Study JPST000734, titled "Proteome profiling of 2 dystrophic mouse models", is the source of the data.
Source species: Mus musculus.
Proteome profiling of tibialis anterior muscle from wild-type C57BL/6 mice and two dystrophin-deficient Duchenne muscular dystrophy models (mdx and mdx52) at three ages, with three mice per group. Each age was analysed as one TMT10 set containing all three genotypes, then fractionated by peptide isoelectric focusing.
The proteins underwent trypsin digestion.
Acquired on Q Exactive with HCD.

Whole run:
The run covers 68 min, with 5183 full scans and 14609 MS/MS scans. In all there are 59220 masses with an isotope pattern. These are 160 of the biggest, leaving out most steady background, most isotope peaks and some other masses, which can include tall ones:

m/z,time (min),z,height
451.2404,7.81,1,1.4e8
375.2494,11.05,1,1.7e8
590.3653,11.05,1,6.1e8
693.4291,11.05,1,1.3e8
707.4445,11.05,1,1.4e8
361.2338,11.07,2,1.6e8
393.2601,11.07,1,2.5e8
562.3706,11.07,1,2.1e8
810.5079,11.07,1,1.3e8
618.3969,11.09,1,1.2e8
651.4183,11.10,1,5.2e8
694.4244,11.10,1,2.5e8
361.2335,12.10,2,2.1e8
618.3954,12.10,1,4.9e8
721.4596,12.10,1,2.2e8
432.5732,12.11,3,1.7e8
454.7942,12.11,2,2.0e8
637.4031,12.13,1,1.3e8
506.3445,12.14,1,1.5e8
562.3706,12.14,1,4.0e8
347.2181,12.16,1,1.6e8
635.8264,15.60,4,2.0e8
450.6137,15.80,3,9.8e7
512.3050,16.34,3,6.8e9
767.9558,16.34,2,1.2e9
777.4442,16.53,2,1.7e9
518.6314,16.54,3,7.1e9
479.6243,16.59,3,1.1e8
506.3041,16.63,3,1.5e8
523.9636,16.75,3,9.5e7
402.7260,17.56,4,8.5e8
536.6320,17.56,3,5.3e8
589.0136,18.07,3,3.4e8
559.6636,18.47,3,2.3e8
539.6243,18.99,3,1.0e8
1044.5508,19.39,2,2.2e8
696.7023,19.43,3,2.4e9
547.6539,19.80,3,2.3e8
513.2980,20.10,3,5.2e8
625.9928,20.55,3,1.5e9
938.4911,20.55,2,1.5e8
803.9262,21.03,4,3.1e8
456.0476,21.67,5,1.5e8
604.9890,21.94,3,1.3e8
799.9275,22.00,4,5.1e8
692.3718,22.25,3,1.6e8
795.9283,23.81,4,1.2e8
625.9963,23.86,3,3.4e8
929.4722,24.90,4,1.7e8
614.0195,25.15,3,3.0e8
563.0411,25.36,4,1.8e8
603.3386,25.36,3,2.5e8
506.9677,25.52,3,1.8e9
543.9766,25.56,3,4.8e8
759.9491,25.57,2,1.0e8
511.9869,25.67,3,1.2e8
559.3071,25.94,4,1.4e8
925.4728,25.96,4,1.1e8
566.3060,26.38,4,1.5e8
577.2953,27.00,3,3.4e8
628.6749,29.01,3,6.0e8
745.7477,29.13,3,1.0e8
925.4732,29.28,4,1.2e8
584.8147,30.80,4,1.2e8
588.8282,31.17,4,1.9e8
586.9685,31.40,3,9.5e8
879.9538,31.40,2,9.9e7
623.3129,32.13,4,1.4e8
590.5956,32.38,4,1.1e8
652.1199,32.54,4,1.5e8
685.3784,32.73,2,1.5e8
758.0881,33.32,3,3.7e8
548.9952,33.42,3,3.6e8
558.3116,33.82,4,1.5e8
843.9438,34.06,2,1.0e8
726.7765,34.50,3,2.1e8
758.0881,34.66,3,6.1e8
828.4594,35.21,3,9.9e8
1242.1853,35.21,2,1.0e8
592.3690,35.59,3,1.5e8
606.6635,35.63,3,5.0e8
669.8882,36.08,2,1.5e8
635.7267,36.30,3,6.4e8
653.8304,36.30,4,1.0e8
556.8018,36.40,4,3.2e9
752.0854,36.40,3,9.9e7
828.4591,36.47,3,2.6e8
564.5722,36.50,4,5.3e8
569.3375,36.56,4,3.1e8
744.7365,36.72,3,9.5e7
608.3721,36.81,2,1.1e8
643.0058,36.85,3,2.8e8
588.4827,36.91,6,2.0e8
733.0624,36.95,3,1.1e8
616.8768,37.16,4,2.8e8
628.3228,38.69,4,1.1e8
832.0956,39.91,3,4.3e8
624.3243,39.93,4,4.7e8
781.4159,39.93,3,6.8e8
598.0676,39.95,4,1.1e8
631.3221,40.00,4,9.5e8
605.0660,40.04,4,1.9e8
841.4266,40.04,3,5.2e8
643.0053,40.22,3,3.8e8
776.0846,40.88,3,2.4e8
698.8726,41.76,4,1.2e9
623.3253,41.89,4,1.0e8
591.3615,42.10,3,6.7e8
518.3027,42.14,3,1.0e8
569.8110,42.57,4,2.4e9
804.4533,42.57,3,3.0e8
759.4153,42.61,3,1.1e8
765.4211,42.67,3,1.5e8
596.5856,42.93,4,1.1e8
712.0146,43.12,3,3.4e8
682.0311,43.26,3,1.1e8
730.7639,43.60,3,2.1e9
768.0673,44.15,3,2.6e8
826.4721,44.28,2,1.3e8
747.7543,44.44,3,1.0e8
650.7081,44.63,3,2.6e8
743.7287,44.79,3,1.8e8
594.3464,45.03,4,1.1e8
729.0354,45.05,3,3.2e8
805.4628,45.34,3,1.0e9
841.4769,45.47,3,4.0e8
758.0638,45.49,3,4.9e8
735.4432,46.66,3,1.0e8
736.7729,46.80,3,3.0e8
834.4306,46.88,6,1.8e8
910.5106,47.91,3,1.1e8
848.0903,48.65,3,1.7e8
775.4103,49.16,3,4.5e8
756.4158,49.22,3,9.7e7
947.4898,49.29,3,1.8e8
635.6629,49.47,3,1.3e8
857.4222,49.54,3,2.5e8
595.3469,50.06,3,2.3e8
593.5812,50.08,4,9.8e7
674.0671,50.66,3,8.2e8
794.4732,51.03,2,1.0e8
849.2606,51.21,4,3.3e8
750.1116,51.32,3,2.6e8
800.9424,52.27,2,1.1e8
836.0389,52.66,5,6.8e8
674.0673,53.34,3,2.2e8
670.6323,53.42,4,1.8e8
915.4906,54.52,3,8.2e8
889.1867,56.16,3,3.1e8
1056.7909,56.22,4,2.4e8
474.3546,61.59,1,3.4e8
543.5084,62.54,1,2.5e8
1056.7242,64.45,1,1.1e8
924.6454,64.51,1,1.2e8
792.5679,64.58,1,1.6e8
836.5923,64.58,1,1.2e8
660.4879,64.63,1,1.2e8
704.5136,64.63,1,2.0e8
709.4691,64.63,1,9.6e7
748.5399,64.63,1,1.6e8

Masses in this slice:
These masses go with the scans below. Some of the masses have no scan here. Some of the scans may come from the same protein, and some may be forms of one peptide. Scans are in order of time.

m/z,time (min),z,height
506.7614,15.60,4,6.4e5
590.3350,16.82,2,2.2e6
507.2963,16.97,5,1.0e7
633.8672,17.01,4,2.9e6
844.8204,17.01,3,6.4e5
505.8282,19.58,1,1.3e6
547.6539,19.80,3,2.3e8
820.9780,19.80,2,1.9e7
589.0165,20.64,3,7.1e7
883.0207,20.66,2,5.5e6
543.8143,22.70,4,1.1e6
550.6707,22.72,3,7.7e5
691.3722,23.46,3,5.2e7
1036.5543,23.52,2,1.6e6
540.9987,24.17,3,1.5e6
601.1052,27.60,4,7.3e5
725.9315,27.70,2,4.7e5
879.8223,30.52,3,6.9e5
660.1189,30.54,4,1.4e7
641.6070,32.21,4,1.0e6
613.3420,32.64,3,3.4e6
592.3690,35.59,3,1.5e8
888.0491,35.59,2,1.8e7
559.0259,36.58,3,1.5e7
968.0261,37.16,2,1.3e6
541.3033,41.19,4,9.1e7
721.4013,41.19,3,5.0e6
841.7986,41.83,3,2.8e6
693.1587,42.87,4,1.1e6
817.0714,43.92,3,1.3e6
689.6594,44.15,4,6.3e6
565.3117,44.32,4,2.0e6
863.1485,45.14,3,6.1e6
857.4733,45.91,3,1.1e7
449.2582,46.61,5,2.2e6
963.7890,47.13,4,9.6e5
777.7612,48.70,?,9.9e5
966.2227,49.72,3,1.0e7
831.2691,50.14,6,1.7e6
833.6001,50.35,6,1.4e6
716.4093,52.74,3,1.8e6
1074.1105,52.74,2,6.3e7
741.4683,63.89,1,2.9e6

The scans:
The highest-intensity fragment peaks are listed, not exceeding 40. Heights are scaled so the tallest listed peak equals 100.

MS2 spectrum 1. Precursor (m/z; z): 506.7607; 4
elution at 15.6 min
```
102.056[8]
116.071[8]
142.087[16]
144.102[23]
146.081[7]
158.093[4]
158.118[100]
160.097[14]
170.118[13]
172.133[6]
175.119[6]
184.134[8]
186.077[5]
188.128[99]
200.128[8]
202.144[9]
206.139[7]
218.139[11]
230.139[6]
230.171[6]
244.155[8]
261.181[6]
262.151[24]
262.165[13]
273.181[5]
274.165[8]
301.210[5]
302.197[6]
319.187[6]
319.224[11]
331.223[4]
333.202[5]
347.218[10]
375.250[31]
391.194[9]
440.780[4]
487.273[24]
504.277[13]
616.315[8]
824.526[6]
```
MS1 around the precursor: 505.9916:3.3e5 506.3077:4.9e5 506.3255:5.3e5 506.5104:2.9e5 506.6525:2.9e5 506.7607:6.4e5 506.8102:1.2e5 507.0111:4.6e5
Putative peptide: [TMT6plex]-AADESERGM[Oxidation]K[Succinyl]VIESR as its M+1 isotope
ID confidence: strong
Annotation:
175.119: y1
262.151: y2
391.194: y3
504.277: y4
301.210: b1
487.273: b3
616.315: b4
158.093: y1-17
102.056: Imm-E
230.171: intact tag

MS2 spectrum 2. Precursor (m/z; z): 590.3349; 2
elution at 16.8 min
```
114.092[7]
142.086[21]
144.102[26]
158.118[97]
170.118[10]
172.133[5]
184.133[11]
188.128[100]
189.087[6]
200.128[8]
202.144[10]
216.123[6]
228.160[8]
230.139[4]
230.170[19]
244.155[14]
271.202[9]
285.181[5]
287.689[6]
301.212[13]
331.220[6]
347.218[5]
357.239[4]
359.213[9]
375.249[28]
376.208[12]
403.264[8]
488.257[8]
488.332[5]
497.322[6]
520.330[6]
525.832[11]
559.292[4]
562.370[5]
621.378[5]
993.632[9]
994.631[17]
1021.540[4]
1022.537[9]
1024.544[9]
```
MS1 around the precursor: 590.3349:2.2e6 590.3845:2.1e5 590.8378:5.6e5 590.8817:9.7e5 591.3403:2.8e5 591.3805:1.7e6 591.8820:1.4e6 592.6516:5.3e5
Putative peptide: [TMT6plex]-EEATSGK[TMT6plex]
ID confidence: strong
Annotation:
520.330: y3
621.378: y4
359.213: b1
488.257: b2
559.292: b3
331.220: a1
230.170: intact tag

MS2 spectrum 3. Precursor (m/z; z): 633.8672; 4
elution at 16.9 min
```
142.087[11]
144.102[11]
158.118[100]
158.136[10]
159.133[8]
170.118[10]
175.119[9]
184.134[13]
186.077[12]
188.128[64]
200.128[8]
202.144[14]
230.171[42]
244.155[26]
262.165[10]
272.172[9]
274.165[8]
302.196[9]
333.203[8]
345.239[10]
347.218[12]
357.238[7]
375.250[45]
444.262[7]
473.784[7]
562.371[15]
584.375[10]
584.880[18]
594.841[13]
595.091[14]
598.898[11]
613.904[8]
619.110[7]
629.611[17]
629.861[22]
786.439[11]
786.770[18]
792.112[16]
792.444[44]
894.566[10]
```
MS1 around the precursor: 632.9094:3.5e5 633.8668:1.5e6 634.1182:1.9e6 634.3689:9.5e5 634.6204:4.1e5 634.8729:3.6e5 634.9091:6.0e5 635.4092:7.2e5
Putative peptide: [TMT6plex]-K[TMT6plex]EEEGQK[TMT6plex]EEEK[TMT6plex]PR
ID confidence: strong
Annotation:
175.119: y1
272.172: y2
444.262: y5^2
786.770: b12^3
629.611: parent-17^4
230.171: intact tag
629.861: parent-17^4 13C

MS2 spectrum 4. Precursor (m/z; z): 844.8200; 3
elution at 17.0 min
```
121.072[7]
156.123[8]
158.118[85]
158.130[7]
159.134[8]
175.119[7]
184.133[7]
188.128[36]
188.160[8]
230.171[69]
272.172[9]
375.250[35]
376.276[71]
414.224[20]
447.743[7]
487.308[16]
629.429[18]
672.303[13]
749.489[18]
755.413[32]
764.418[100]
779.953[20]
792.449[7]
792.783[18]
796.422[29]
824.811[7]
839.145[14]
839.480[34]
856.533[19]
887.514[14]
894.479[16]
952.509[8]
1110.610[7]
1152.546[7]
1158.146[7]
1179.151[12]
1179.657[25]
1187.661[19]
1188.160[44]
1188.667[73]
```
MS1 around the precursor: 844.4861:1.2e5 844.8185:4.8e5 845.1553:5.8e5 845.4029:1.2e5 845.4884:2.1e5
Putative peptide: [TMT6plex]-K[TMT6plex]EEEGQK[TMT6plex]EEEK[TMT6plex]PR
ID confidence: strong
Annotation:
175.119: y1
272.172: y2
629.429: y3
887.514: y5
779.953: y9^2
952.509: b10^2
1179.657: b12^2
839.145: parent-17^3
230.171: intact tag
839.480: parent-17^3 13C

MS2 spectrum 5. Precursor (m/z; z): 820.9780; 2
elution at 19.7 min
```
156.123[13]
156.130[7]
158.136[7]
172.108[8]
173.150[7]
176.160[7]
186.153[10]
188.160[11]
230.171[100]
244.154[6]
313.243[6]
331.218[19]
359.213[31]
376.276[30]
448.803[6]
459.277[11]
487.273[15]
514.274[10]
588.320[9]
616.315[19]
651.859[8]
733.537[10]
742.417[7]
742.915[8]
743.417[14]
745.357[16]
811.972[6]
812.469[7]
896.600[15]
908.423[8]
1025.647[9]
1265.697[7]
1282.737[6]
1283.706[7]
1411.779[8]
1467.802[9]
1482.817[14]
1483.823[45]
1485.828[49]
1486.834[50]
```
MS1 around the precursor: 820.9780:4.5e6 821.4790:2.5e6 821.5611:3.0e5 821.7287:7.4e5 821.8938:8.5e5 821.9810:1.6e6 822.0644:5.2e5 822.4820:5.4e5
Putative peptide: [TMT6plex]-EQEEYK[TMT6plex]K[TMT6plex]
ID confidence: very strong
Annotation:
376.276: y1
733.537: y2
896.600: y3
1025.647: y4
1282.737: y6
359.213: b1
487.273: b2
616.315: b3
745.357: b4
908.423: b5
1265.697: b6
331.218: a1
459.277: a2
588.320: a3
811.972: parent-18^2
812.469: parent-17^2
230.171: intact tag

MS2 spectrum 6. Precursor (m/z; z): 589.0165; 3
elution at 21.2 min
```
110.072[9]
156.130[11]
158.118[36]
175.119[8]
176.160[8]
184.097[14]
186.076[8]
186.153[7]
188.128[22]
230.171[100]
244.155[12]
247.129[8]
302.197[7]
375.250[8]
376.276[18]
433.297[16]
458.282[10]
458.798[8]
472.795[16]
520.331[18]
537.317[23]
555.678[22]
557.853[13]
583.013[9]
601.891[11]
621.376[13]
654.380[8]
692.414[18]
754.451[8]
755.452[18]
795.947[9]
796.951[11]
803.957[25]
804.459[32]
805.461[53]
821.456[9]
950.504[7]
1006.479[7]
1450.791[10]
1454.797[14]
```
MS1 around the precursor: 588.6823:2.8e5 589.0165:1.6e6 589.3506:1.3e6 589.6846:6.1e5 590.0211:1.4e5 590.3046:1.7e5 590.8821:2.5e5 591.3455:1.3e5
Putative peptide: [TMT6plex]-K[Succinyl]K[TMT6plex]EEATSGK[TMT6plex]
ID confidence: strong
Annotation:
376.276: y1
433.297: y2
520.331: y3
621.376: y4
692.414: y5
821.456: y6
950.504: y7
654.380: y8^2
458.282: b1
472.795: b3^2
537.317: b4^2
583.013: parent-18^3
230.171: intact tag

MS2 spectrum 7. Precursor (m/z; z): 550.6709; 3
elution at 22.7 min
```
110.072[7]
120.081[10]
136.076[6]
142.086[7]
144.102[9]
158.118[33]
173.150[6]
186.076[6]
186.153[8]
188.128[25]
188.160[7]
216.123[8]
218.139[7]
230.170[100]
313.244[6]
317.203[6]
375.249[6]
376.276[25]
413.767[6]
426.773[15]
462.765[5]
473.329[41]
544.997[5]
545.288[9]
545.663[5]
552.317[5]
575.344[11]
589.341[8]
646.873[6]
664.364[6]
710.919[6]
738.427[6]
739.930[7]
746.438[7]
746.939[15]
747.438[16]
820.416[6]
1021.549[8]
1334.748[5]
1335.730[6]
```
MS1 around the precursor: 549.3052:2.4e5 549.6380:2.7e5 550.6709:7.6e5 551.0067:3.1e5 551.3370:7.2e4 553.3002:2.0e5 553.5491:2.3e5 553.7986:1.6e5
Putative peptide: [TMT6plex]-SNNFQK[TMT6plex]PK[TMT6plex]
ID confidence: very strong
Annotation:
376.276: y1
473.329: y2
317.203: b1
545.288: b3
820.416: b5
589.341: b6^2
544.997: parent-17^3
747.438: internal-NFQK[TMT6plex]
120.081: Imm-F
230.170: intact tag

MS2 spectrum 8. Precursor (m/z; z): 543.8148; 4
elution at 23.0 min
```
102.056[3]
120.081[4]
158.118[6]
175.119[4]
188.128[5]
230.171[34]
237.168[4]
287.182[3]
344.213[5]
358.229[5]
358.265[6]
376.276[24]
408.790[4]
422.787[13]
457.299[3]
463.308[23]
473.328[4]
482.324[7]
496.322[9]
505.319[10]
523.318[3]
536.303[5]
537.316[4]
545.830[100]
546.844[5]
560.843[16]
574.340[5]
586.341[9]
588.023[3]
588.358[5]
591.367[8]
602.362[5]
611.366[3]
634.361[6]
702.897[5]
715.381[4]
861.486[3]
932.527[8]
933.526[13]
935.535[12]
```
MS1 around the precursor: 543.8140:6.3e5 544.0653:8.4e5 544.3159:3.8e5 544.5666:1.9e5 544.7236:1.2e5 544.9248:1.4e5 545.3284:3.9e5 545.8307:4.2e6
Putative peptide: [TMT6plex]-KK[TMT6plex]EFEM[Oxidation]SNLQSK[TMT6plex]
ID confidence: moderate
Other candidates: K[TMT6plex]K[TMT6plex]EFEM[Oxidation]SNLQSK[TMT6plex] (very weak)
These differ only in where the modification sits.
Annotation (best match):
376.276: y1
463.308: y2
591.367: y3
358.265: b1
422.787: b3^2
496.322: b4^2
560.843: b5^2
634.361: b6^2
574.340: y3-17
287.182: y3-18^2
344.213: y4-17^2
102.056: Imm-E
120.081: Imm-F
230.171: intact tag

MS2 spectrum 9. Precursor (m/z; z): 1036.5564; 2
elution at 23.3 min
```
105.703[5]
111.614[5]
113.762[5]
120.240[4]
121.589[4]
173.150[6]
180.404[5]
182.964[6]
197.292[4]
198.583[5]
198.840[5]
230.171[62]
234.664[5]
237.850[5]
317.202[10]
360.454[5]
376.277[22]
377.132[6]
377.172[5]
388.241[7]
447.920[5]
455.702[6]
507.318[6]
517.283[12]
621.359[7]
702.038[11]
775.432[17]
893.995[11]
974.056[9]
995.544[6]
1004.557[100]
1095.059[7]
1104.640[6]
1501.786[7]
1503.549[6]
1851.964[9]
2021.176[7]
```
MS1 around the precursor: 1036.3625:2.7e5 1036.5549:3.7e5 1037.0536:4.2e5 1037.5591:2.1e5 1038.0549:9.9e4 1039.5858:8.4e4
Putative peptide: [TMT6plex]-SAETEK[TMT6plex]EM[Oxidation]ANMK[TMT6plex]
ID confidence: very strong
Annotation:
376.277: y1
507.318: y2
621.359: y3
317.202: b1
388.241: b2
517.283: b3
1104.640: b6
775.432: y5-64
1501.786: b10-64
1004.557: parent-64^2
230.171: intact tag

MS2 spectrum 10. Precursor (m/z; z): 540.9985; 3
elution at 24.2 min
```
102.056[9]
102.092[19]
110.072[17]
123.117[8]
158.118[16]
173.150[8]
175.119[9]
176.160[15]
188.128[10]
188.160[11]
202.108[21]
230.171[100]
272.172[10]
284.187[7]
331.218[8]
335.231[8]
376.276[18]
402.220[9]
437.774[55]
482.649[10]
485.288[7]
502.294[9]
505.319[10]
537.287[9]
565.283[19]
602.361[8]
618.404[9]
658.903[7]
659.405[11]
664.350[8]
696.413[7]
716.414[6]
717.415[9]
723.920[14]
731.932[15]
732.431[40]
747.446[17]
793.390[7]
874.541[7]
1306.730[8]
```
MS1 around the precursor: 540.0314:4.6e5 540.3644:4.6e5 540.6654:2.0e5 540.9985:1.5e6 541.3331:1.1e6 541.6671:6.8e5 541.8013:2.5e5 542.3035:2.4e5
Putative peptide: [TMT6plex]-TK[TMT6plex]ADEK[TMT6plex]LE
ID confidence: strong
Annotation:
618.404: y3
747.446: y4
331.218: b1
874.541: b4
437.774: b4^2
502.294: b5^2
102.056: Imm-E
230.171: intact tag

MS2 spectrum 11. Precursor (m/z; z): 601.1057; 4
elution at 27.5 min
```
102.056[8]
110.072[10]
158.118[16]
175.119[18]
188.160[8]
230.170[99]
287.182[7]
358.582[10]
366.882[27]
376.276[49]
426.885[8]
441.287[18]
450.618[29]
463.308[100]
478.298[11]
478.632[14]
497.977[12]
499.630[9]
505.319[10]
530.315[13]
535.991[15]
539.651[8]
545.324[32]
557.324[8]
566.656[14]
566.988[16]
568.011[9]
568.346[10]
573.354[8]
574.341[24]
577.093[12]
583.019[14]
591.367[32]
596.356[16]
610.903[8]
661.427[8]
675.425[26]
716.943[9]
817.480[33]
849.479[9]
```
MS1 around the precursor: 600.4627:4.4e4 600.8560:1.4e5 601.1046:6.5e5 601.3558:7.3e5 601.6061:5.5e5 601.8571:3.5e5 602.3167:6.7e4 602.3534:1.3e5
Putative peptide: [TMT6plex]-K[TMT6plex]K[TMT6plex]EFEM[Oxidation]SNLQSK[TMT6plex]
ID confidence: very strong
Annotation:
376.276: y1
463.308: y2
591.367: y3
358.582: b3^3
610.903: b4^2
675.425: b5^2
450.618: b5^3
499.630: b6^3
849.479: b8^2
566.656: b8^3
573.354: y3-18
574.341: y3-17
287.182: y3-18^2
102.056: Imm-E
230.170: intact tag
566.988: b8^3 13C

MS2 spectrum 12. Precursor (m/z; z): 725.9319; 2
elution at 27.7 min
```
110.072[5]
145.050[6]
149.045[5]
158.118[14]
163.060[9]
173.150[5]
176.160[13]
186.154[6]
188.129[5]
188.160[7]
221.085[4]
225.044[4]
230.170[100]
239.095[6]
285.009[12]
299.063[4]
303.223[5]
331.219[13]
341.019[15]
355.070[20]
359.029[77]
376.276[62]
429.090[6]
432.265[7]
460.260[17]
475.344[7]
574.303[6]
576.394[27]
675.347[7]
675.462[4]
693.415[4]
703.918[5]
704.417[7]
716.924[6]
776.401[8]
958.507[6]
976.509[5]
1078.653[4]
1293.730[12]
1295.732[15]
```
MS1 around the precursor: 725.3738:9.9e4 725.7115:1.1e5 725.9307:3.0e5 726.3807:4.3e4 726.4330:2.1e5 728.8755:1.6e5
Putative peptide: [TMT6plex]-TEGGTTVTVK[TMT6plex]
ID confidence: very strong
Annotation:
376.276: y1
475.344: y2
576.394: y3
675.462: y4
331.219: b1
460.260: b2
574.303: b4
675.347: b5
776.401: b6
976.509: b8
958.507: b8-18
303.223: a1
432.265: a2
716.924: parent-18^2
230.170: intact tag

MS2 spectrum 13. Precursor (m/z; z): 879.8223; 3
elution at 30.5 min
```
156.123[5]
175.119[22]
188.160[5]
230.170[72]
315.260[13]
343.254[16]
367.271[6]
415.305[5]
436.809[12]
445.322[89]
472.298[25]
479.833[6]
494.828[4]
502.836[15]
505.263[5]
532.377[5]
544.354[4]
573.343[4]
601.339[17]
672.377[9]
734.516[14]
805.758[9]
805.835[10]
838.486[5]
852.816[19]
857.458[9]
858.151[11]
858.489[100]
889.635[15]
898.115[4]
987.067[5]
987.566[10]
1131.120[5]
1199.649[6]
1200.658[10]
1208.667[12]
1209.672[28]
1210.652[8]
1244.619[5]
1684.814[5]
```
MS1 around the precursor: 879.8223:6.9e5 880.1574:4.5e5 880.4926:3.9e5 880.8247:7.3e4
Putative peptide: [TMT6plex]-LEEAGGATSAQIEM[Oxidation]N[Deamidated]K[TMT6plex]K[TMT6plex]R
ID confidence: strong
Annotation:
175.119: y1
532.377: y2
889.635: y3
445.322: y3^2
502.836: y4^2
343.254: b1
472.298: b2
601.339: b3
672.377: b4
857.458: b7
436.809: y3-17^2
1684.814: b15-64
315.260: a1
573.343: a3
858.489: parent-64^3
230.170: intact tag

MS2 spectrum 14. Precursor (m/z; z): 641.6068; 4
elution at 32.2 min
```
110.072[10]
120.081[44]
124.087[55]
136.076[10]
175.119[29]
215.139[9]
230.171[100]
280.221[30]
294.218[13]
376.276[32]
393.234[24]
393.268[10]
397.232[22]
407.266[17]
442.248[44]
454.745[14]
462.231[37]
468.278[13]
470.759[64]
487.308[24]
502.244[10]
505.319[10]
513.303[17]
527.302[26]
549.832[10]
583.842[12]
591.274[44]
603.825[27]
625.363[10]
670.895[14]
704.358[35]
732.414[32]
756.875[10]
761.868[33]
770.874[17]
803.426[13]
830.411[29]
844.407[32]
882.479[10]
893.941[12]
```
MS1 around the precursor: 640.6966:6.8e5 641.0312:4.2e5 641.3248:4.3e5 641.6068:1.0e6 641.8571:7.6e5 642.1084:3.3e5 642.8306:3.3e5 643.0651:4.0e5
Putative peptide: [TMT6plex]-K[TMT6plex]PEPSTLEISDDK[TMT6plex]C[Carbamidomethyl]TR
ID confidence: strong
Annotation:
175.119: y1
397.232: y4^2
454.745: y5^2
294.218: b1^2
407.266: b3^2
549.832: b6^2
670.895: b8^2
230.171: intact tag

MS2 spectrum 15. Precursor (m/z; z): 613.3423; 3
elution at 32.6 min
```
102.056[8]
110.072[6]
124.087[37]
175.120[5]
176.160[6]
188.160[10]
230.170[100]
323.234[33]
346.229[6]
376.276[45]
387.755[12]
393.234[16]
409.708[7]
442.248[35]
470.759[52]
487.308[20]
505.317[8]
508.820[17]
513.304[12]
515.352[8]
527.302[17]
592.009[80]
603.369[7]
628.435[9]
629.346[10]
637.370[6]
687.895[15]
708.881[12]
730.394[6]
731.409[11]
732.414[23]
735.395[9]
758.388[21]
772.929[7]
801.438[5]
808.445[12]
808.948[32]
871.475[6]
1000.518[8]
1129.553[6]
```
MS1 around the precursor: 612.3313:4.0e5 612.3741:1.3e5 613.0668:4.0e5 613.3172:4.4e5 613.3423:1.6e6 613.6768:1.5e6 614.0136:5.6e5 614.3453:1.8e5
Putative peptide: [TMT6plex]-M[Oxidation]STQELEELRK[TMT6plex]
ID confidence: very strong
Annotation:
376.276: y1
323.234: y3^2
387.755: y4^2
508.820: y6^2
637.370: y8^2
687.895: y9^2
731.409: y10^2
515.352: y2-17
628.435: y3-17
629.346: b4-64
758.388: b5-64
871.475: b6-64
1000.518: b7-64
1129.553: b8-64
592.009: parent-64^3
102.056: Imm-E
230.170: intact tag

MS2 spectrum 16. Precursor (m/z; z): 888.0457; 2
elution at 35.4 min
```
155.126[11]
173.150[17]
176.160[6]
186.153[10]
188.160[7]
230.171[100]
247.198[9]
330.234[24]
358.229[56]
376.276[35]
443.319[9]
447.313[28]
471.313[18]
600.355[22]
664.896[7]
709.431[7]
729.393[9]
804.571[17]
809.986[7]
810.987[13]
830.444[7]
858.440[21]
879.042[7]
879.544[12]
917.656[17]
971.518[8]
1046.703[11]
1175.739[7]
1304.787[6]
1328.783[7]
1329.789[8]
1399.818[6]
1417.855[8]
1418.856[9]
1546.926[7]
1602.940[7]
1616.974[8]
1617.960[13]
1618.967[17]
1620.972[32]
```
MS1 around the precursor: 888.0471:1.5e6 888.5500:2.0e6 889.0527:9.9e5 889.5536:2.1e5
Putative peptide: [TMT6plex]-QLEEEIK[TMT6plex]AK[TMT6plex]
ID confidence: very strong
Annotation:
376.276: y1
447.313: y2
804.571: y3
917.656: y4
1046.703: y5
1175.739: y6
1304.787: y7
1417.855: y8
709.431: y8^2
358.229: b1
471.313: b2
600.355: b3
729.393: b4
858.440: b5
971.518: b6
1328.783: b7
664.896: b7^2
1399.818: b8
330.234: a1
443.319: a2
830.444: a5
879.042: parent-18^2
230.171: intact tag
879.544: parent-18^2 13C
1329.789: b7 13C
1418.856: y8 13C

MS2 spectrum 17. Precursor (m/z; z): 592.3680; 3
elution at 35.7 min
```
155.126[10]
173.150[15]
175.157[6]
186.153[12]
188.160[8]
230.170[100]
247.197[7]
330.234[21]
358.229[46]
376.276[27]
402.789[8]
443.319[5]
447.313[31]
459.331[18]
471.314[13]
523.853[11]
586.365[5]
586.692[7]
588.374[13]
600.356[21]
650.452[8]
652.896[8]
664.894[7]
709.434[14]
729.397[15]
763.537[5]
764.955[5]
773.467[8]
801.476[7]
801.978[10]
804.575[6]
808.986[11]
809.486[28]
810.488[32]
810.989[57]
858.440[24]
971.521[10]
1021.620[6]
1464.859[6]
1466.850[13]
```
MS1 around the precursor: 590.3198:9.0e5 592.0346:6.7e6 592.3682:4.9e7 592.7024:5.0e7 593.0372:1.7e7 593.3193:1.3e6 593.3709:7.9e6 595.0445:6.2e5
The same neutral mass as scan 16, in a different charge state and at about the same time. Shared peaks include that scan's b4, b5, b6, b7^2, y1, y2, y3 and y8^2.
Putative peptide: [TMT6plex]-QLEEEIK[TMT6plex]AK[TMT6plex]
ID confidence: very strong
Annotation:
376.276: y1
447.313: y2
804.575: y3
402.789: y3^2
459.331: y4^2
523.853: y5^2
588.374: y6^2
652.896: y7^2
709.434: y8^2
358.229: b1
471.314: b2
600.356: b3
729.397: b4
858.440: b5
971.521: b6
664.894: b7^2
330.234: a1
443.319: a2
586.365: parent-18^3
586.692: parent-17^3
230.170: intact tag

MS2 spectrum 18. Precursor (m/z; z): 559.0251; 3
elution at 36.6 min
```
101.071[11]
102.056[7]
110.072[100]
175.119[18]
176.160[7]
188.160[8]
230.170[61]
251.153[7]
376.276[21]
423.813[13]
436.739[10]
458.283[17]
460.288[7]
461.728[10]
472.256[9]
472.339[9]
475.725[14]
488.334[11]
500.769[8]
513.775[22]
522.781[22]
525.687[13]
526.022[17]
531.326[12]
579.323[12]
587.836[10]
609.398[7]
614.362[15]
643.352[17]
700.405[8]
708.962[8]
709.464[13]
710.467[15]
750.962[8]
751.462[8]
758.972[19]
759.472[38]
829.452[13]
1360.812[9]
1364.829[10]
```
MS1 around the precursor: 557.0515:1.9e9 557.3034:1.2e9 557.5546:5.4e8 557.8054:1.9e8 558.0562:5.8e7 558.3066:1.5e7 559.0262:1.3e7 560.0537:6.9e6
Putative peptide: [TMT6plex]-K[Succinyl]LEEIK[TMT6plex]K[TMT6plex]
ID confidence: very weak
Other candidates: [TMT6plex]-K[Succinyl]IEELK[TMT6plex]K[TMT6plex] (very weak)
The sequence fits with Ile and with Leu.
Annotation (best match):
376.276: y1
423.813: y3^2
488.334: y4^2
609.398: y6^2
458.283: b1
700.405: b3
829.452: b4
102.056: Imm-E
230.170: intact tag

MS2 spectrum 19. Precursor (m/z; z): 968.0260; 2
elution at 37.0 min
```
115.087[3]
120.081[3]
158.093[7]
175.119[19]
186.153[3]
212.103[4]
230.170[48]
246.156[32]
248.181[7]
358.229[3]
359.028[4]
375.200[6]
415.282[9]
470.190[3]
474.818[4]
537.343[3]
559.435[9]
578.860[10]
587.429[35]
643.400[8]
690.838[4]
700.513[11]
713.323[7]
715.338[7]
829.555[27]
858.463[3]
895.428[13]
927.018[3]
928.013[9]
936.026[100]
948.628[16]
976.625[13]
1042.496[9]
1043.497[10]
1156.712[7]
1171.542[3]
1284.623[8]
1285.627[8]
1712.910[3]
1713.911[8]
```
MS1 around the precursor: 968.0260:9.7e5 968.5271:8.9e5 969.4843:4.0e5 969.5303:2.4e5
Putative peptide: [TMT6plex]-K[TMT6plex]IEFPM[Oxidation]PNEEAR
ID confidence: very strong
Annotation:
175.119: y1
246.156: y2
375.200: y3
715.338: y6
587.429: b1
700.513: b2
829.555: b3
976.625: b4
158.093: y1-17
895.428: y8-64
1042.496: y9-64
1171.542: y10-64
1284.623: y11-64
1156.712: b6-64
559.435: a1
948.628: a4
936.026: parent-64^2
470.190: internal-PNEE
120.081: Imm-F
230.170: intact tag
1043.497: y9-64 13C
1285.627: y11-64 13C

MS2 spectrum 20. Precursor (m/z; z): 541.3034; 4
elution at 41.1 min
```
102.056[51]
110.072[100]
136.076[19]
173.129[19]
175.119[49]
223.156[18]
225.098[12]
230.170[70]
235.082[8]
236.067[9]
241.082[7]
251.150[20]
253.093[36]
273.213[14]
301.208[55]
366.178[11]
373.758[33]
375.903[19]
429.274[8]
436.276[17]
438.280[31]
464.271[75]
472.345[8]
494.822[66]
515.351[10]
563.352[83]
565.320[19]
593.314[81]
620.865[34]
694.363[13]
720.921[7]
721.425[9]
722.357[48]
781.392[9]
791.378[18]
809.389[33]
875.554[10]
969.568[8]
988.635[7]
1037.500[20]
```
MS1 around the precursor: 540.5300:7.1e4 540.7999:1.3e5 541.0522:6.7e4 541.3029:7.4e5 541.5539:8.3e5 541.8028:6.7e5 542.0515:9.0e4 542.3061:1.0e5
Putative peptide: [TMT6plex]-AYEESLDHLETLK[TMT6plex]R
ID confidence: very strong
Annotation:
175.119: y1
373.758: y4^2
875.554: y5
438.280: y5^2
988.635: y6
494.822: y6^2
563.352: y7^2
375.903: y7^3
620.865: y8^2
720.921: y10^2
301.208: b1
464.271: b2
593.314: b3
722.357: b4
809.389: b5
1037.500: b7
515.351: y2-17
429.274: y5-18^2
791.378: b5-18
273.213: a1
436.276: a2
565.320: a3
694.363: a4
781.392: a5
223.156: internal-HL-28
225.098: internal-DH-28
251.150: internal-HL
253.093: internal-DH
366.178: internal-LDH
102.056: Imm-E
110.072: Imm-H
136.076: Imm-Y
230.170: intact tag
721.425: y10^2 13C

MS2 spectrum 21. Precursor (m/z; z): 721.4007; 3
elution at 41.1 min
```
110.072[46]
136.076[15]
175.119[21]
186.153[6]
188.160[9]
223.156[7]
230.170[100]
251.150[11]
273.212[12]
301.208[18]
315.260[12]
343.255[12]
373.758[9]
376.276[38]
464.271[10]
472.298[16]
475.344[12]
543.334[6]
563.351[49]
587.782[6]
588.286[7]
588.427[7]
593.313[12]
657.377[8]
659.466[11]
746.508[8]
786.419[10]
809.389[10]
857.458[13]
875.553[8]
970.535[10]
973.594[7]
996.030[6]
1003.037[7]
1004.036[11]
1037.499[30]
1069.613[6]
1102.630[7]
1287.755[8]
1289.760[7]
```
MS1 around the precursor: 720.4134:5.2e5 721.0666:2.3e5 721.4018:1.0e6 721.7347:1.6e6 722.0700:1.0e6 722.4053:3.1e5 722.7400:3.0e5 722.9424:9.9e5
Same neutral mass as scan 20, in a different charge state and at about the same time. The peaks in common include that scan's b2, b3, b5, b7, y1, y4^2, y5 and y7^2.
Putative peptide: [TMT6plex]-AYEESLDHLETLK[TMT6plex]R
ID confidence: very strong
Annotation:
175.119: y1
746.508: y4
373.758: y4^2
875.553: y5
563.351: y7^2
301.208: b1
464.271: b2
593.313: b3
809.389: b5
1037.499: b7
587.782: b8^2
273.212: a1
223.156: internal-HL-28
251.150: internal-HL
110.072: Imm-H
136.076: Imm-Y
230.170: intact tag
588.286: b8^2 13C

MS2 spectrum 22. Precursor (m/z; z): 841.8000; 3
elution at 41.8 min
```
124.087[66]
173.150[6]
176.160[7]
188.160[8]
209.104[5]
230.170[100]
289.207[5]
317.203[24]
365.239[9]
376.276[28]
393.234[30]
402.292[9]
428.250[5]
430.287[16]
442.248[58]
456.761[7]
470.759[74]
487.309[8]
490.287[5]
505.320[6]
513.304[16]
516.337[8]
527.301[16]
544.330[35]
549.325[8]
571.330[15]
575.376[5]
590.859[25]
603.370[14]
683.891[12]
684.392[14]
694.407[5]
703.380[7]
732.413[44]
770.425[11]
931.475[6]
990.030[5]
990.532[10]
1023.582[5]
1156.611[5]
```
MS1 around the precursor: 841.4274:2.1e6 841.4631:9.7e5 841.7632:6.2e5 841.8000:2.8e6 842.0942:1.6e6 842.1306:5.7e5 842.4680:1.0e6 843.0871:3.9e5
Putative peptide: [TMT6plex]-SSSHRRSEALAGAPLDNAPK[TMT6plex] as its M+1 isotope
ID confidence: weak
Other candidates: [TMT6plex]-LSPDQLGTYLC[Carbamidomethyl]IARNTDK[TMT6plex] (very weak)
More than one peptide fits the precursor and some of the fragments.
Annotation (best match):
376.276: y1
683.891: y12^2
317.203: b1
470.759: b6^2
1156.611: b8
770.425: b13^2
990.030: b17^2
289.207: a1
230.170: intact tag
684.392: y12^2 13C
990.532: b17^2 13C

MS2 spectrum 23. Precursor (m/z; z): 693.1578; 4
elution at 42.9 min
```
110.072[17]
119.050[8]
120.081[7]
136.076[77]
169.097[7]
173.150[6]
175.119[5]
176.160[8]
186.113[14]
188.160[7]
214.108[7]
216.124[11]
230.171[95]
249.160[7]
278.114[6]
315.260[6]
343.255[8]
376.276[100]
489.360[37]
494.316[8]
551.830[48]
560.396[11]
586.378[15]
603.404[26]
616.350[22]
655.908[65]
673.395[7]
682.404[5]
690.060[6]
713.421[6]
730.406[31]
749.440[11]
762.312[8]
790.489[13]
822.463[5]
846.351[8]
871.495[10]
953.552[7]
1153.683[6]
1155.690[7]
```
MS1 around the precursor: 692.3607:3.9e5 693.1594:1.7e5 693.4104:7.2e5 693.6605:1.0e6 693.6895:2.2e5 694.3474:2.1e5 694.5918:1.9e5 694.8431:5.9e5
Putative peptide: [TMT6plex]-LK[TMT6plex]GTEDELDK[TMT6plex]YSE[Methyl]ALK[TMT6plex]
ID confidence: strong
Annotation:
376.276: y1
489.360: y2
560.396: y3
790.489: y5
953.552: y6
655.908: y7^2
713.421: y8^2
343.255: b1
494.316: b5^2
551.830: b6^2
616.350: b7^2
730.406: b9^2
315.260: a1
586.378: internal-LDK[TMT6plex]
749.440: internal-LDK[TMT6plex]Y
136.076: Imm-Y
230.171: intact tag

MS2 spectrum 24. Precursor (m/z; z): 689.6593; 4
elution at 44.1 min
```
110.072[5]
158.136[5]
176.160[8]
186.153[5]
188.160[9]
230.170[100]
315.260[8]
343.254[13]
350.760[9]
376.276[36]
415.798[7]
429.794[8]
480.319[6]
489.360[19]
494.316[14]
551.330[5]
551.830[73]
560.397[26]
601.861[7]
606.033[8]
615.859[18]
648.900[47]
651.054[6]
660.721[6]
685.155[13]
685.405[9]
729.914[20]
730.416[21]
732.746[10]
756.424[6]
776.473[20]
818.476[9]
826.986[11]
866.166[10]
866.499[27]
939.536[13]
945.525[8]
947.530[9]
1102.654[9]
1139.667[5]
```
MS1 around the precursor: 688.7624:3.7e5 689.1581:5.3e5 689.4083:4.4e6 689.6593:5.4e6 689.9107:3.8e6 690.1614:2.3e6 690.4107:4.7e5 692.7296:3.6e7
Relative to scan 23, this peptide measures about 13.99 Da lighter. Shared peaks include that scan's b1, b5^2, b6^2, y1, y2 and y3. Moved by the same mass, divided by the ion's charge: that scan's y7^2 to 648.900.
Putative peptide: [TMT6plex]-LK[TMT6plex]GTEDELDK[TMT6plex]YSEALK[TMT6plex]
ID confidence: strong
Annotation:
376.276: y1
489.360: y2
560.397: y3
776.473: y5
939.536: y6
648.900: y7^2
343.254: b1
350.760: b2^2
429.794: b4^2
494.316: b5^2
1102.654: b6
551.830: b6^2
660.721: b11^3
732.746: b13^3
756.424: b14^3
818.476: y10-18^2
315.260: a1
685.155: parent-18^4
230.170: intact tag
685.405: parent-18^4 13C

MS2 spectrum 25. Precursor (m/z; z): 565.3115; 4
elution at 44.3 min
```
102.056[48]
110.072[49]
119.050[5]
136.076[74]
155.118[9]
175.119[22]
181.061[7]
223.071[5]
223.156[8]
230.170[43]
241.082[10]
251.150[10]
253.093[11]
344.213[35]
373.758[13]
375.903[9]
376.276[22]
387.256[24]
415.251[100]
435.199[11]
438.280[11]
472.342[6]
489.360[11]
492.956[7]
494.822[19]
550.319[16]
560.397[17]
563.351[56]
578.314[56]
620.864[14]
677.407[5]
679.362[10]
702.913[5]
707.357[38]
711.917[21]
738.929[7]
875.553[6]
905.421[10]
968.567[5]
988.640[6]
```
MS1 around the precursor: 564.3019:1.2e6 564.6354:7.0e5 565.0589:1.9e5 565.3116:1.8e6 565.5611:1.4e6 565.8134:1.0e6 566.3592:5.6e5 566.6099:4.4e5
Against scan 20, the neutral mass is about 96.03 Da heavier. Shared peaks include that scan's y4^2, y5, y5^2, y6, y6^2, y7^2, y7^3 and y8^2. Moved by the same mass: that scan's b5 to 905.421 (b6 here).
Putative peptide: [TMT6plex]-NAYEES[Dehydrated]LDHLETLK[TMT6plex]R
ID confidence: strong
Annotation:
175.119: y1
373.758: y4^2
875.553: y5
438.280: y5^2
988.640: y6
494.822: y6^2
563.351: y7^2
375.903: y7^3
620.864: y8^2
677.407: y9^2
711.917: y10^2
344.213: b1
415.251: b2
578.314: b3
707.357: b4
905.421: b6
702.913: y10-18^2
387.256: a2
550.319: a3
679.362: a4
223.156: internal-HL-28
251.150: internal-HL
253.093: internal-DH
435.199: internal-S[Dehydrated]LDH
102.056: Imm-E
110.072: Imm-H
136.076: Imm-Y
230.170: intact tag

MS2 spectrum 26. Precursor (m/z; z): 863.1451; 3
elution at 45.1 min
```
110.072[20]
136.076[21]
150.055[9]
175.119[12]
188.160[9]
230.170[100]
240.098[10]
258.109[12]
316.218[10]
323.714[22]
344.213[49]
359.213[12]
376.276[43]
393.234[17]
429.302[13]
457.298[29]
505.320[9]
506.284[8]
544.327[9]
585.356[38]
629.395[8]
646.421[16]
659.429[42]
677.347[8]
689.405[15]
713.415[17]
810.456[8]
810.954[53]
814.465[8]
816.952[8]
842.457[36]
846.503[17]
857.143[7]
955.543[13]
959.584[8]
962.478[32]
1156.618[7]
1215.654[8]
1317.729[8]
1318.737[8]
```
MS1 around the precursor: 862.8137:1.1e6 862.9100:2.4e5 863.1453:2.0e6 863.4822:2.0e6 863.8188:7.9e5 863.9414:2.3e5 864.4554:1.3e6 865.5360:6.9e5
Putative peptide: [TMT6plex]-NLQQEISDLTEQIAEGGK[TMT6plex]R
ID confidence: very strong
Annotation:
175.119: y1
646.421: y4
323.714: y4^2
846.503: y6
959.584: y7
544.327: y8^2
1317.729: y10
344.213: b1
457.298: b2
585.356: b3
713.415: b4
842.457: b5
955.543: b6
629.395: y4-17
316.218: a1
429.302: a2
814.465: a5
857.143: parent-18^3
240.098: internal-QE-18
258.109: internal-QE
230.170: intact tag
1318.737: y10 13C

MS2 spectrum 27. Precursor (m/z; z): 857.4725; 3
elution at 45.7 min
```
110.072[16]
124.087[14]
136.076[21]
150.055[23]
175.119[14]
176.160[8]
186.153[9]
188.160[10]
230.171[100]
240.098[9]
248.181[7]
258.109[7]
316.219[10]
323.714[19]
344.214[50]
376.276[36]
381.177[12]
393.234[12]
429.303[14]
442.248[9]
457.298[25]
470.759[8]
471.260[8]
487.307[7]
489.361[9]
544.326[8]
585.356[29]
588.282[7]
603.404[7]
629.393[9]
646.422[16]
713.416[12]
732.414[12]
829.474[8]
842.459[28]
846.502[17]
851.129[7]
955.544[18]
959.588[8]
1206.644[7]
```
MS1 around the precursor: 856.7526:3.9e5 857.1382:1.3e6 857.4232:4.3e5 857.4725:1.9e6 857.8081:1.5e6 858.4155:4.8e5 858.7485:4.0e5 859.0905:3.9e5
Putative peptide: [TMT6plex]-NLQQEISDLTEQ[Ammonia-loss]IAEGGK[TMT6plex]R
ID confidence: very weak
Annotation:
175.119: y1
646.422: y4
323.714: y4^2
846.502: y6
959.588: y7
344.214: b1
457.298: b2
585.356: b3
713.416: b4
842.459: b5
955.544: b6
629.393: y4-17
829.474: y6-17
316.219: a1
429.303: a2
240.098: internal-QE-18
258.109: internal-QE
230.171: intact tag

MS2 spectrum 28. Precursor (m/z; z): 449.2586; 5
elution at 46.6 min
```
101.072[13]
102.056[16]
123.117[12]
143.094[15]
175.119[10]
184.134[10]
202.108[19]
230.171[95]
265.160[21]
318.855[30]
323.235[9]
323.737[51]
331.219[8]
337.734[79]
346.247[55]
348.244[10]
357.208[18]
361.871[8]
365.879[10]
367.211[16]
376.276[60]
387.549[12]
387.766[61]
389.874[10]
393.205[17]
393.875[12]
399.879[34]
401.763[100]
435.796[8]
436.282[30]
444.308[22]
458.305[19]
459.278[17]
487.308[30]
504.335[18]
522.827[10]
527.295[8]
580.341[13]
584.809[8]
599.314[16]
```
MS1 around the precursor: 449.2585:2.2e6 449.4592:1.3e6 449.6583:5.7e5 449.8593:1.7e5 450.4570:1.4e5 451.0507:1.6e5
Putative peptide: [TMT6plex]-SK[TMT6plex]QLEDELVSLQK[TMT6plex] + a calcium ion in place of two protons (+37.947 Da) (site open)
ID confidence: strong
Annotation:
376.276: y1
504.335: y2
337.734: b2^2
401.763: b3^2
458.305: b4^2
522.827: b5^2
580.341: b6^2
487.308: y2-17
101.072: Imm-Q
102.056: Imm-E
230.171: intact tag

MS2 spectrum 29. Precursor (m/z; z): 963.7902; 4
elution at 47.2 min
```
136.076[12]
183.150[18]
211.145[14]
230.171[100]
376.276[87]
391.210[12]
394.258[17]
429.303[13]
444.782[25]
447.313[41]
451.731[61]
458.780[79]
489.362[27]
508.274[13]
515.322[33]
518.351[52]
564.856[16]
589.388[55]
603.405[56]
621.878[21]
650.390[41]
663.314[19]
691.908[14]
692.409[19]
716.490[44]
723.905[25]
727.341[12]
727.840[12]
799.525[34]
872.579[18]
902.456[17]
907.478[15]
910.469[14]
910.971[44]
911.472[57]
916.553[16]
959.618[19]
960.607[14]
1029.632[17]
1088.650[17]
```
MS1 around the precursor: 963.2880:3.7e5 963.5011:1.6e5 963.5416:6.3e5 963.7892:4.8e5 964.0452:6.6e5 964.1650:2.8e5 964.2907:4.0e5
Putative peptide: [TMT6plex]-K[TMT6plex]AEEIVNGM[Oxidation]IEAAK[TMT6plex]PVYTQDC[Carbamidomethyl]PLAAAK[TMT6plex] as its M+2 isotope
ID confidence: strong
Annotation:
376.276: y1
447.313: y2
518.351: y3
589.388: y4
799.525: y6
394.258: b3^2
916.553: b4
458.780: b4^2
1029.632: b5
515.322: b5^2
564.856: b6^2
621.878: b7^2
650.390: b8^2
723.905: b9^2
429.303: y2-18
183.150: internal-PL-28
211.145: internal-PL
136.076: Imm-Y
230.171: intact tag

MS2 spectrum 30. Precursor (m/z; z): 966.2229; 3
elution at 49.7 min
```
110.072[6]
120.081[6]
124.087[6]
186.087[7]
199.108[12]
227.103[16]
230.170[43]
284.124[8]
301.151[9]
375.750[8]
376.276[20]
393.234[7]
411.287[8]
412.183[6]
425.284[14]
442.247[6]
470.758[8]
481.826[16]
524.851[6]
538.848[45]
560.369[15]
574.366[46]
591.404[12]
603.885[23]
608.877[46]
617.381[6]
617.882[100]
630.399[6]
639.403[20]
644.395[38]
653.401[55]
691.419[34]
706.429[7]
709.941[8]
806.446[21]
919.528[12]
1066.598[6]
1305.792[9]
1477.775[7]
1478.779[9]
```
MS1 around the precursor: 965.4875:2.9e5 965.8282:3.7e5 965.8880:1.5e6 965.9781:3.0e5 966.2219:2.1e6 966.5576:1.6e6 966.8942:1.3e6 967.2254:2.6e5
Putative peptide: [TMT6plex]-YK[TMT6plex]VLNASAIPEGQFIDSK[Succinyl]K[TMT6plex] as its M+1 isotope
ID confidence: strong
Annotation:
376.276: y1
691.419: y3
806.446: y4
919.528: y5
1066.598: y6
1477.775: y10
393.234: b1
375.750: b2^2
425.284: b3^2
481.826: b4^2
538.848: b5^2
574.366: b6^2
617.882: b7^2
1305.792: b8
653.401: b8^2
709.941: b9^2
608.877: b7-18^2
644.395: b8-18^2
186.087: internal-NA
199.108: internal-PE-28
227.103: internal-PE
284.124: internal-PEG
412.183: internal-PEGQ
120.081: Imm-F
230.170: intact tag
1478.779: y10 13C

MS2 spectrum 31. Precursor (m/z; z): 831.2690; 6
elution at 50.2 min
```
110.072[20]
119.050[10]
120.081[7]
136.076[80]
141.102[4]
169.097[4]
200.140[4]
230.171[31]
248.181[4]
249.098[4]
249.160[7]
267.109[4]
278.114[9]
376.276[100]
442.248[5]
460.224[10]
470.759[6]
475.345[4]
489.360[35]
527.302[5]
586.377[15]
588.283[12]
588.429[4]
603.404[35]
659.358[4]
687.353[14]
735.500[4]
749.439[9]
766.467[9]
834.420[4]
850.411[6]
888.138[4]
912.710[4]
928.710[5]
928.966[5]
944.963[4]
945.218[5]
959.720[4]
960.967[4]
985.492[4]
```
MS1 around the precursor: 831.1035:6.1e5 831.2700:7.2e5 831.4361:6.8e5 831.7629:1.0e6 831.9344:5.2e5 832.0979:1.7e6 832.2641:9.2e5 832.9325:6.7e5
Putative peptide: [TMT6plex]-DDQVYPM[Oxidation]NPPK[TMT6plex]YDK[TMT6plex]IEDMAMMTHLHEPAVLYNLK[TMT6plex] as its M+3 isotope
ID confidence: very weak
Other candidates: [TMT6plex]-DDQVYPMNPPK[TMT6plex]YDK[TMT6plex]IEDM[Oxidation]AMMTHLHEPAVLYNLK[TMT6plex] as its M+3 isotope (very weak); [TMT6plex]-DDQVYPMNPPK[TMT6plex]YDK[TMT6plex]IEDMAM[Oxidation]MTHLHEPAVLYNLK[TMT6plex] as its M+3 isotope (very weak); [TMT6plex]-DDQVYPMNPPK[TMT6plex]YDK[TMT6plex]IEDMAMM[Oxidation]THLHEPAVLYNLK[TMT6plex] as its M+3 isotope (very weak)
These differ only in where the modification sits.
Annotation (best match):
376.276: y1
489.360: y2
603.404: y3
766.467: y4
460.224: b2
588.283: b3
687.353: b4
850.411: b5
586.377: y3-17
749.439: y4-17
659.358: a4
141.102: internal-PA-28
169.097: internal-PA
249.098: internal-HE-18
267.109: internal-HE
278.114: internal-YN
110.072: Imm-H
136.076: Imm-Y
230.171: intact tag

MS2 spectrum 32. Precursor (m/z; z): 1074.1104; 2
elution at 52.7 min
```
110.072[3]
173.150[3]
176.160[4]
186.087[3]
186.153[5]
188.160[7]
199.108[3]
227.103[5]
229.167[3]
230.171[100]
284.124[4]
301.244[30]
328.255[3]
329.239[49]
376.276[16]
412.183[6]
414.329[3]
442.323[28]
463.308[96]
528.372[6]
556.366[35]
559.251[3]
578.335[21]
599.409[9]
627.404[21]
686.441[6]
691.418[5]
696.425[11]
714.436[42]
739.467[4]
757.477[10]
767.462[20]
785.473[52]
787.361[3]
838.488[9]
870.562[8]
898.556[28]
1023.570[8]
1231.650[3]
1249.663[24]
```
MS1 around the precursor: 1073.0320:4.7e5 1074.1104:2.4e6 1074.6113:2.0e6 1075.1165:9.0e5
Putative peptide: [TMT6plex]-VLNASAIPEGQFIDSK[TMT6plex]
ID confidence: very strong
Annotation:
376.276: y1
463.308: y2
578.335: y3
691.418: y4
838.488: y5
1023.570: y7
1249.663: y9
329.239: b1
442.323: b2
556.366: b3
627.404: b4
714.436: b5
785.473: b6
898.556: b7
1231.650: y9-18
696.425: b5-18
767.462: b6-18
301.244: a1
414.329: a2
528.372: a3
599.409: a4
686.441: a5
757.477: a6
870.562: a7
186.087: internal-NA
199.108: internal-PE-28
227.103: internal-PE
284.124: internal-PEG
412.183: internal-PEGQ
559.251: internal-PEGQF
230.171: intact tag

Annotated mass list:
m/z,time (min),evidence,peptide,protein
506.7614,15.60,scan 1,[TMT6plex]-AADESERGM[Oxidation]K[Succinyl]VIESR as its M+1 isotope,Tpm1
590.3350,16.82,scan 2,[TMT6plex]-EEATSGK[TMT6plex],Myh1 (or a close relative)
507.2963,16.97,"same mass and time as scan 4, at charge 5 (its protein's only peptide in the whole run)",[TMT6plex]-K[TMT6plex]EEEGQK[TMT6plex]EEEK[TMT6plex]PR,Psip1 (rests on one peptide)
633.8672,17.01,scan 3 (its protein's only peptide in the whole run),[TMT6plex]-K[TMT6plex]EEEGQK[TMT6plex]EEEK[TMT6plex]PR,Psip1 (rests on one peptide)
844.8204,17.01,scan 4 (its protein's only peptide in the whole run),[TMT6plex]-K[TMT6plex]EEEGQK[TMT6plex]EEEK[TMT6plex]PR,Psip1 (rests on one peptide)
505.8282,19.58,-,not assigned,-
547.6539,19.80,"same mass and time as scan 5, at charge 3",[TMT6plex]-EQEEYK[TMT6plex]K[TMT6plex],Myh1 (or a close relative)
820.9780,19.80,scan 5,[TMT6plex]-EQEEYK[TMT6plex]K[TMT6plex],Myh1 (or a close relative)
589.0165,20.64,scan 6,[TMT6plex]-K[Succinyl]K[TMT6plex]EEATSGK[TMT6plex],Myh1 (or a close relative)
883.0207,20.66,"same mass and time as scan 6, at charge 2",[TMT6plex]-K[Succinyl]K[TMT6plex]EEATSGK[TMT6plex],Myh1 (or a close relative)
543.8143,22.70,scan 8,[TMT6plex]-KK[TMT6plex]EFEM[Oxidation]SNLQSK[TMT6plex] (site uncertain),Myh1 (or a close relative)
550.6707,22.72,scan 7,[TMT6plex]-SNNFQK[TMT6plex]PK[TMT6plex],Myh1 (or a close relative)
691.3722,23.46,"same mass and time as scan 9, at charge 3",[TMT6plex]-SAETEK[TMT6plex]EM[Oxidation]ANMK[TMT6plex],Myh1 (or a close relative)
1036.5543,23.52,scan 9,[TMT6plex]-SAETEK[TMT6plex]EM[Oxidation]ANMK[TMT6plex],Myh1 (or a close relative)
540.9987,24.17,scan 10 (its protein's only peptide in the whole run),[TMT6plex]-TK[TMT6plex]ADEK[TMT6plex]LE,Tm6sf1 (rests on one peptide)
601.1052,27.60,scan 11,[TMT6plex]-K[TMT6plex]K[TMT6plex]EFEM[Oxidation]SNLQSK[TMT6plex],Myh1 (or a close relative)
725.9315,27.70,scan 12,[TMT6plex]-TEGGTTVTVK[TMT6plex],Myh1
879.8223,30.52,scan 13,[TMT6plex]-LEEAGGATSAQIEM[Oxidation]N[Deamidated]K[TMT6plex]K[TMT6plex]R,Myh1 (or a close relative)
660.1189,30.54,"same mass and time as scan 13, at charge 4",[TMT6plex]-LEEAGGATSAQIEM[Oxidation]N[Deamidated]K[TMT6plex]K[TMT6plex]R,Myh1 (or a close relative)
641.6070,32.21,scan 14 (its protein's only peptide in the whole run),[TMT6plex]-K[TMT6plex]PEPSTLEISDDK[TMT6plex]C[Carbamidomethyl]TR,Otud4 (rests on one peptide)
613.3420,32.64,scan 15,[TMT6plex]-M[Oxidation]STQELEELRK[TMT6plex],Tubgcp2
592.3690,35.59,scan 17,[TMT6plex]-QLEEEIK[TMT6plex]AK[TMT6plex],Myh1
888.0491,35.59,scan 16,[TMT6plex]-QLEEEIK[TMT6plex]AK[TMT6plex],Myh1
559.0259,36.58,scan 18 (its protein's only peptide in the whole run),[TMT6plex]-K[Succinyl]LEEIK[TMT6plex]K[TMT6plex] (only a guess),"Ankhd1 (or a close relative), if the peptide is right (rests on one peptide)"
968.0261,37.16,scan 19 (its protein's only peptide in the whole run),[TMT6plex]-K[TMT6plex]IEFPM[Oxidation]PNEEAR,Psmc3 (rests on one peptide)
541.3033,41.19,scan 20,[TMT6plex]-AYEESLDHLETLK[TMT6plex]R,Myh1
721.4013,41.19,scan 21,[TMT6plex]-AYEESLDHLETLK[TMT6plex]R,Myh1
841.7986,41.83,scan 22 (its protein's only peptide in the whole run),[TMT6plex]-SSSHRRSEALAGAPLDNAPK[TMT6plex] as its M+1 isotope (only a guess),"Mrpl12, if the peptide is right (rests on one peptide)"
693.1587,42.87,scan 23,[TMT6plex]-LK[TMT6plex]GTEDELDK[TMT6plex]YSE[Methyl]ALK[TMT6plex],Tpm1 (or a close relative)
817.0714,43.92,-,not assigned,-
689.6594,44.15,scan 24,[TMT6plex]-LK[TMT6plex]GTEDELDK[TMT6plex]YSEALK[TMT6plex],Tpm1 (or a close relative)
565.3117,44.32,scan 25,[TMT6plex]-NAYEES[Dehydrated]LDHLETLK[TMT6plex]R,Myh1
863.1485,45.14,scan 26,[TMT6plex]-NLQQEISDLTEQIAEGGK[TMT6plex]R,Myh1 (or a close relative)
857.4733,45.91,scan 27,[TMT6plex]-NLQQEISDLTEQ[Ammonia-loss]IAEGGK[TMT6plex]R (only a guess),"Myh1 (or a close relative), if the peptide is right"
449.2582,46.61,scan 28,"[TMT6plex]-SK[TMT6plex]QLEDELVSLQK[TMT6plex] and a calcium ion in place of two protons (+37.947 Da), position not fixed by the fragments",Tpm1
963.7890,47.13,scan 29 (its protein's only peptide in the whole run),[TMT6plex]-K[TMT6plex]AEEIVNGM[Oxidation]IEAAK[TMT6plex]PVYTQDC[Carbamidomethyl]PLAAAK[TMT6plex] as its M+2 isotope,Aars1 (rests on one peptide)
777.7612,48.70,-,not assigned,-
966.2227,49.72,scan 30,[TMT6plex]-YK[TMT6plex]VLNASAIPEGQFIDSK[Succinyl]K[TMT6plex] as its M+1 isotope,Myh1 (or a close relative)
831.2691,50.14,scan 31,[TMT6plex]-DDQVYPM[Oxidation]NPPK[TMT6plex]YDK[TMT6plex]IEDMAMMTHLHEPAVLYNLK[TMT6plex] as its M+3 isotope (only a guess),"Myh1, if the peptide is right"
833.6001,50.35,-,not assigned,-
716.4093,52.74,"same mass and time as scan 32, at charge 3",[TMT6plex]-VLNASAIPEGQFIDSK[TMT6plex],Myh1 (or a close relative)
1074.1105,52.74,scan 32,[TMT6plex]-VLNASAIPEGQFIDSK[TMT6plex],Myh1 (or a close relative)
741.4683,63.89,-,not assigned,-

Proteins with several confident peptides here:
- Scans 1, 23, 24 and 28: 3 peptides of Tropomyosin alpha-1 chain (Tpm1, P58771). These scans cover residues 36-48, 50-65 and 119-133 of its 284 residues. 1 of the peptides could also come from a close relative.
- Scans 2, 5, 6, 7, 8, 9, 11, 12, 13, 16, 17, 20, 21, 25, 26, 30 and 32: 14 peptides of Myosin-1 (Myh1, Q5SX40). These scans cover residues 64-73, 206-214, 500-506, 563-570, 729-747, 849-860, 1089-1100, 1157-1174, 1325-1333, 1493-1507 and 1511-1529 of its 1942 residues. 10 of the peptides could also come from a close relative. Scans 27 and 31 may belong here too.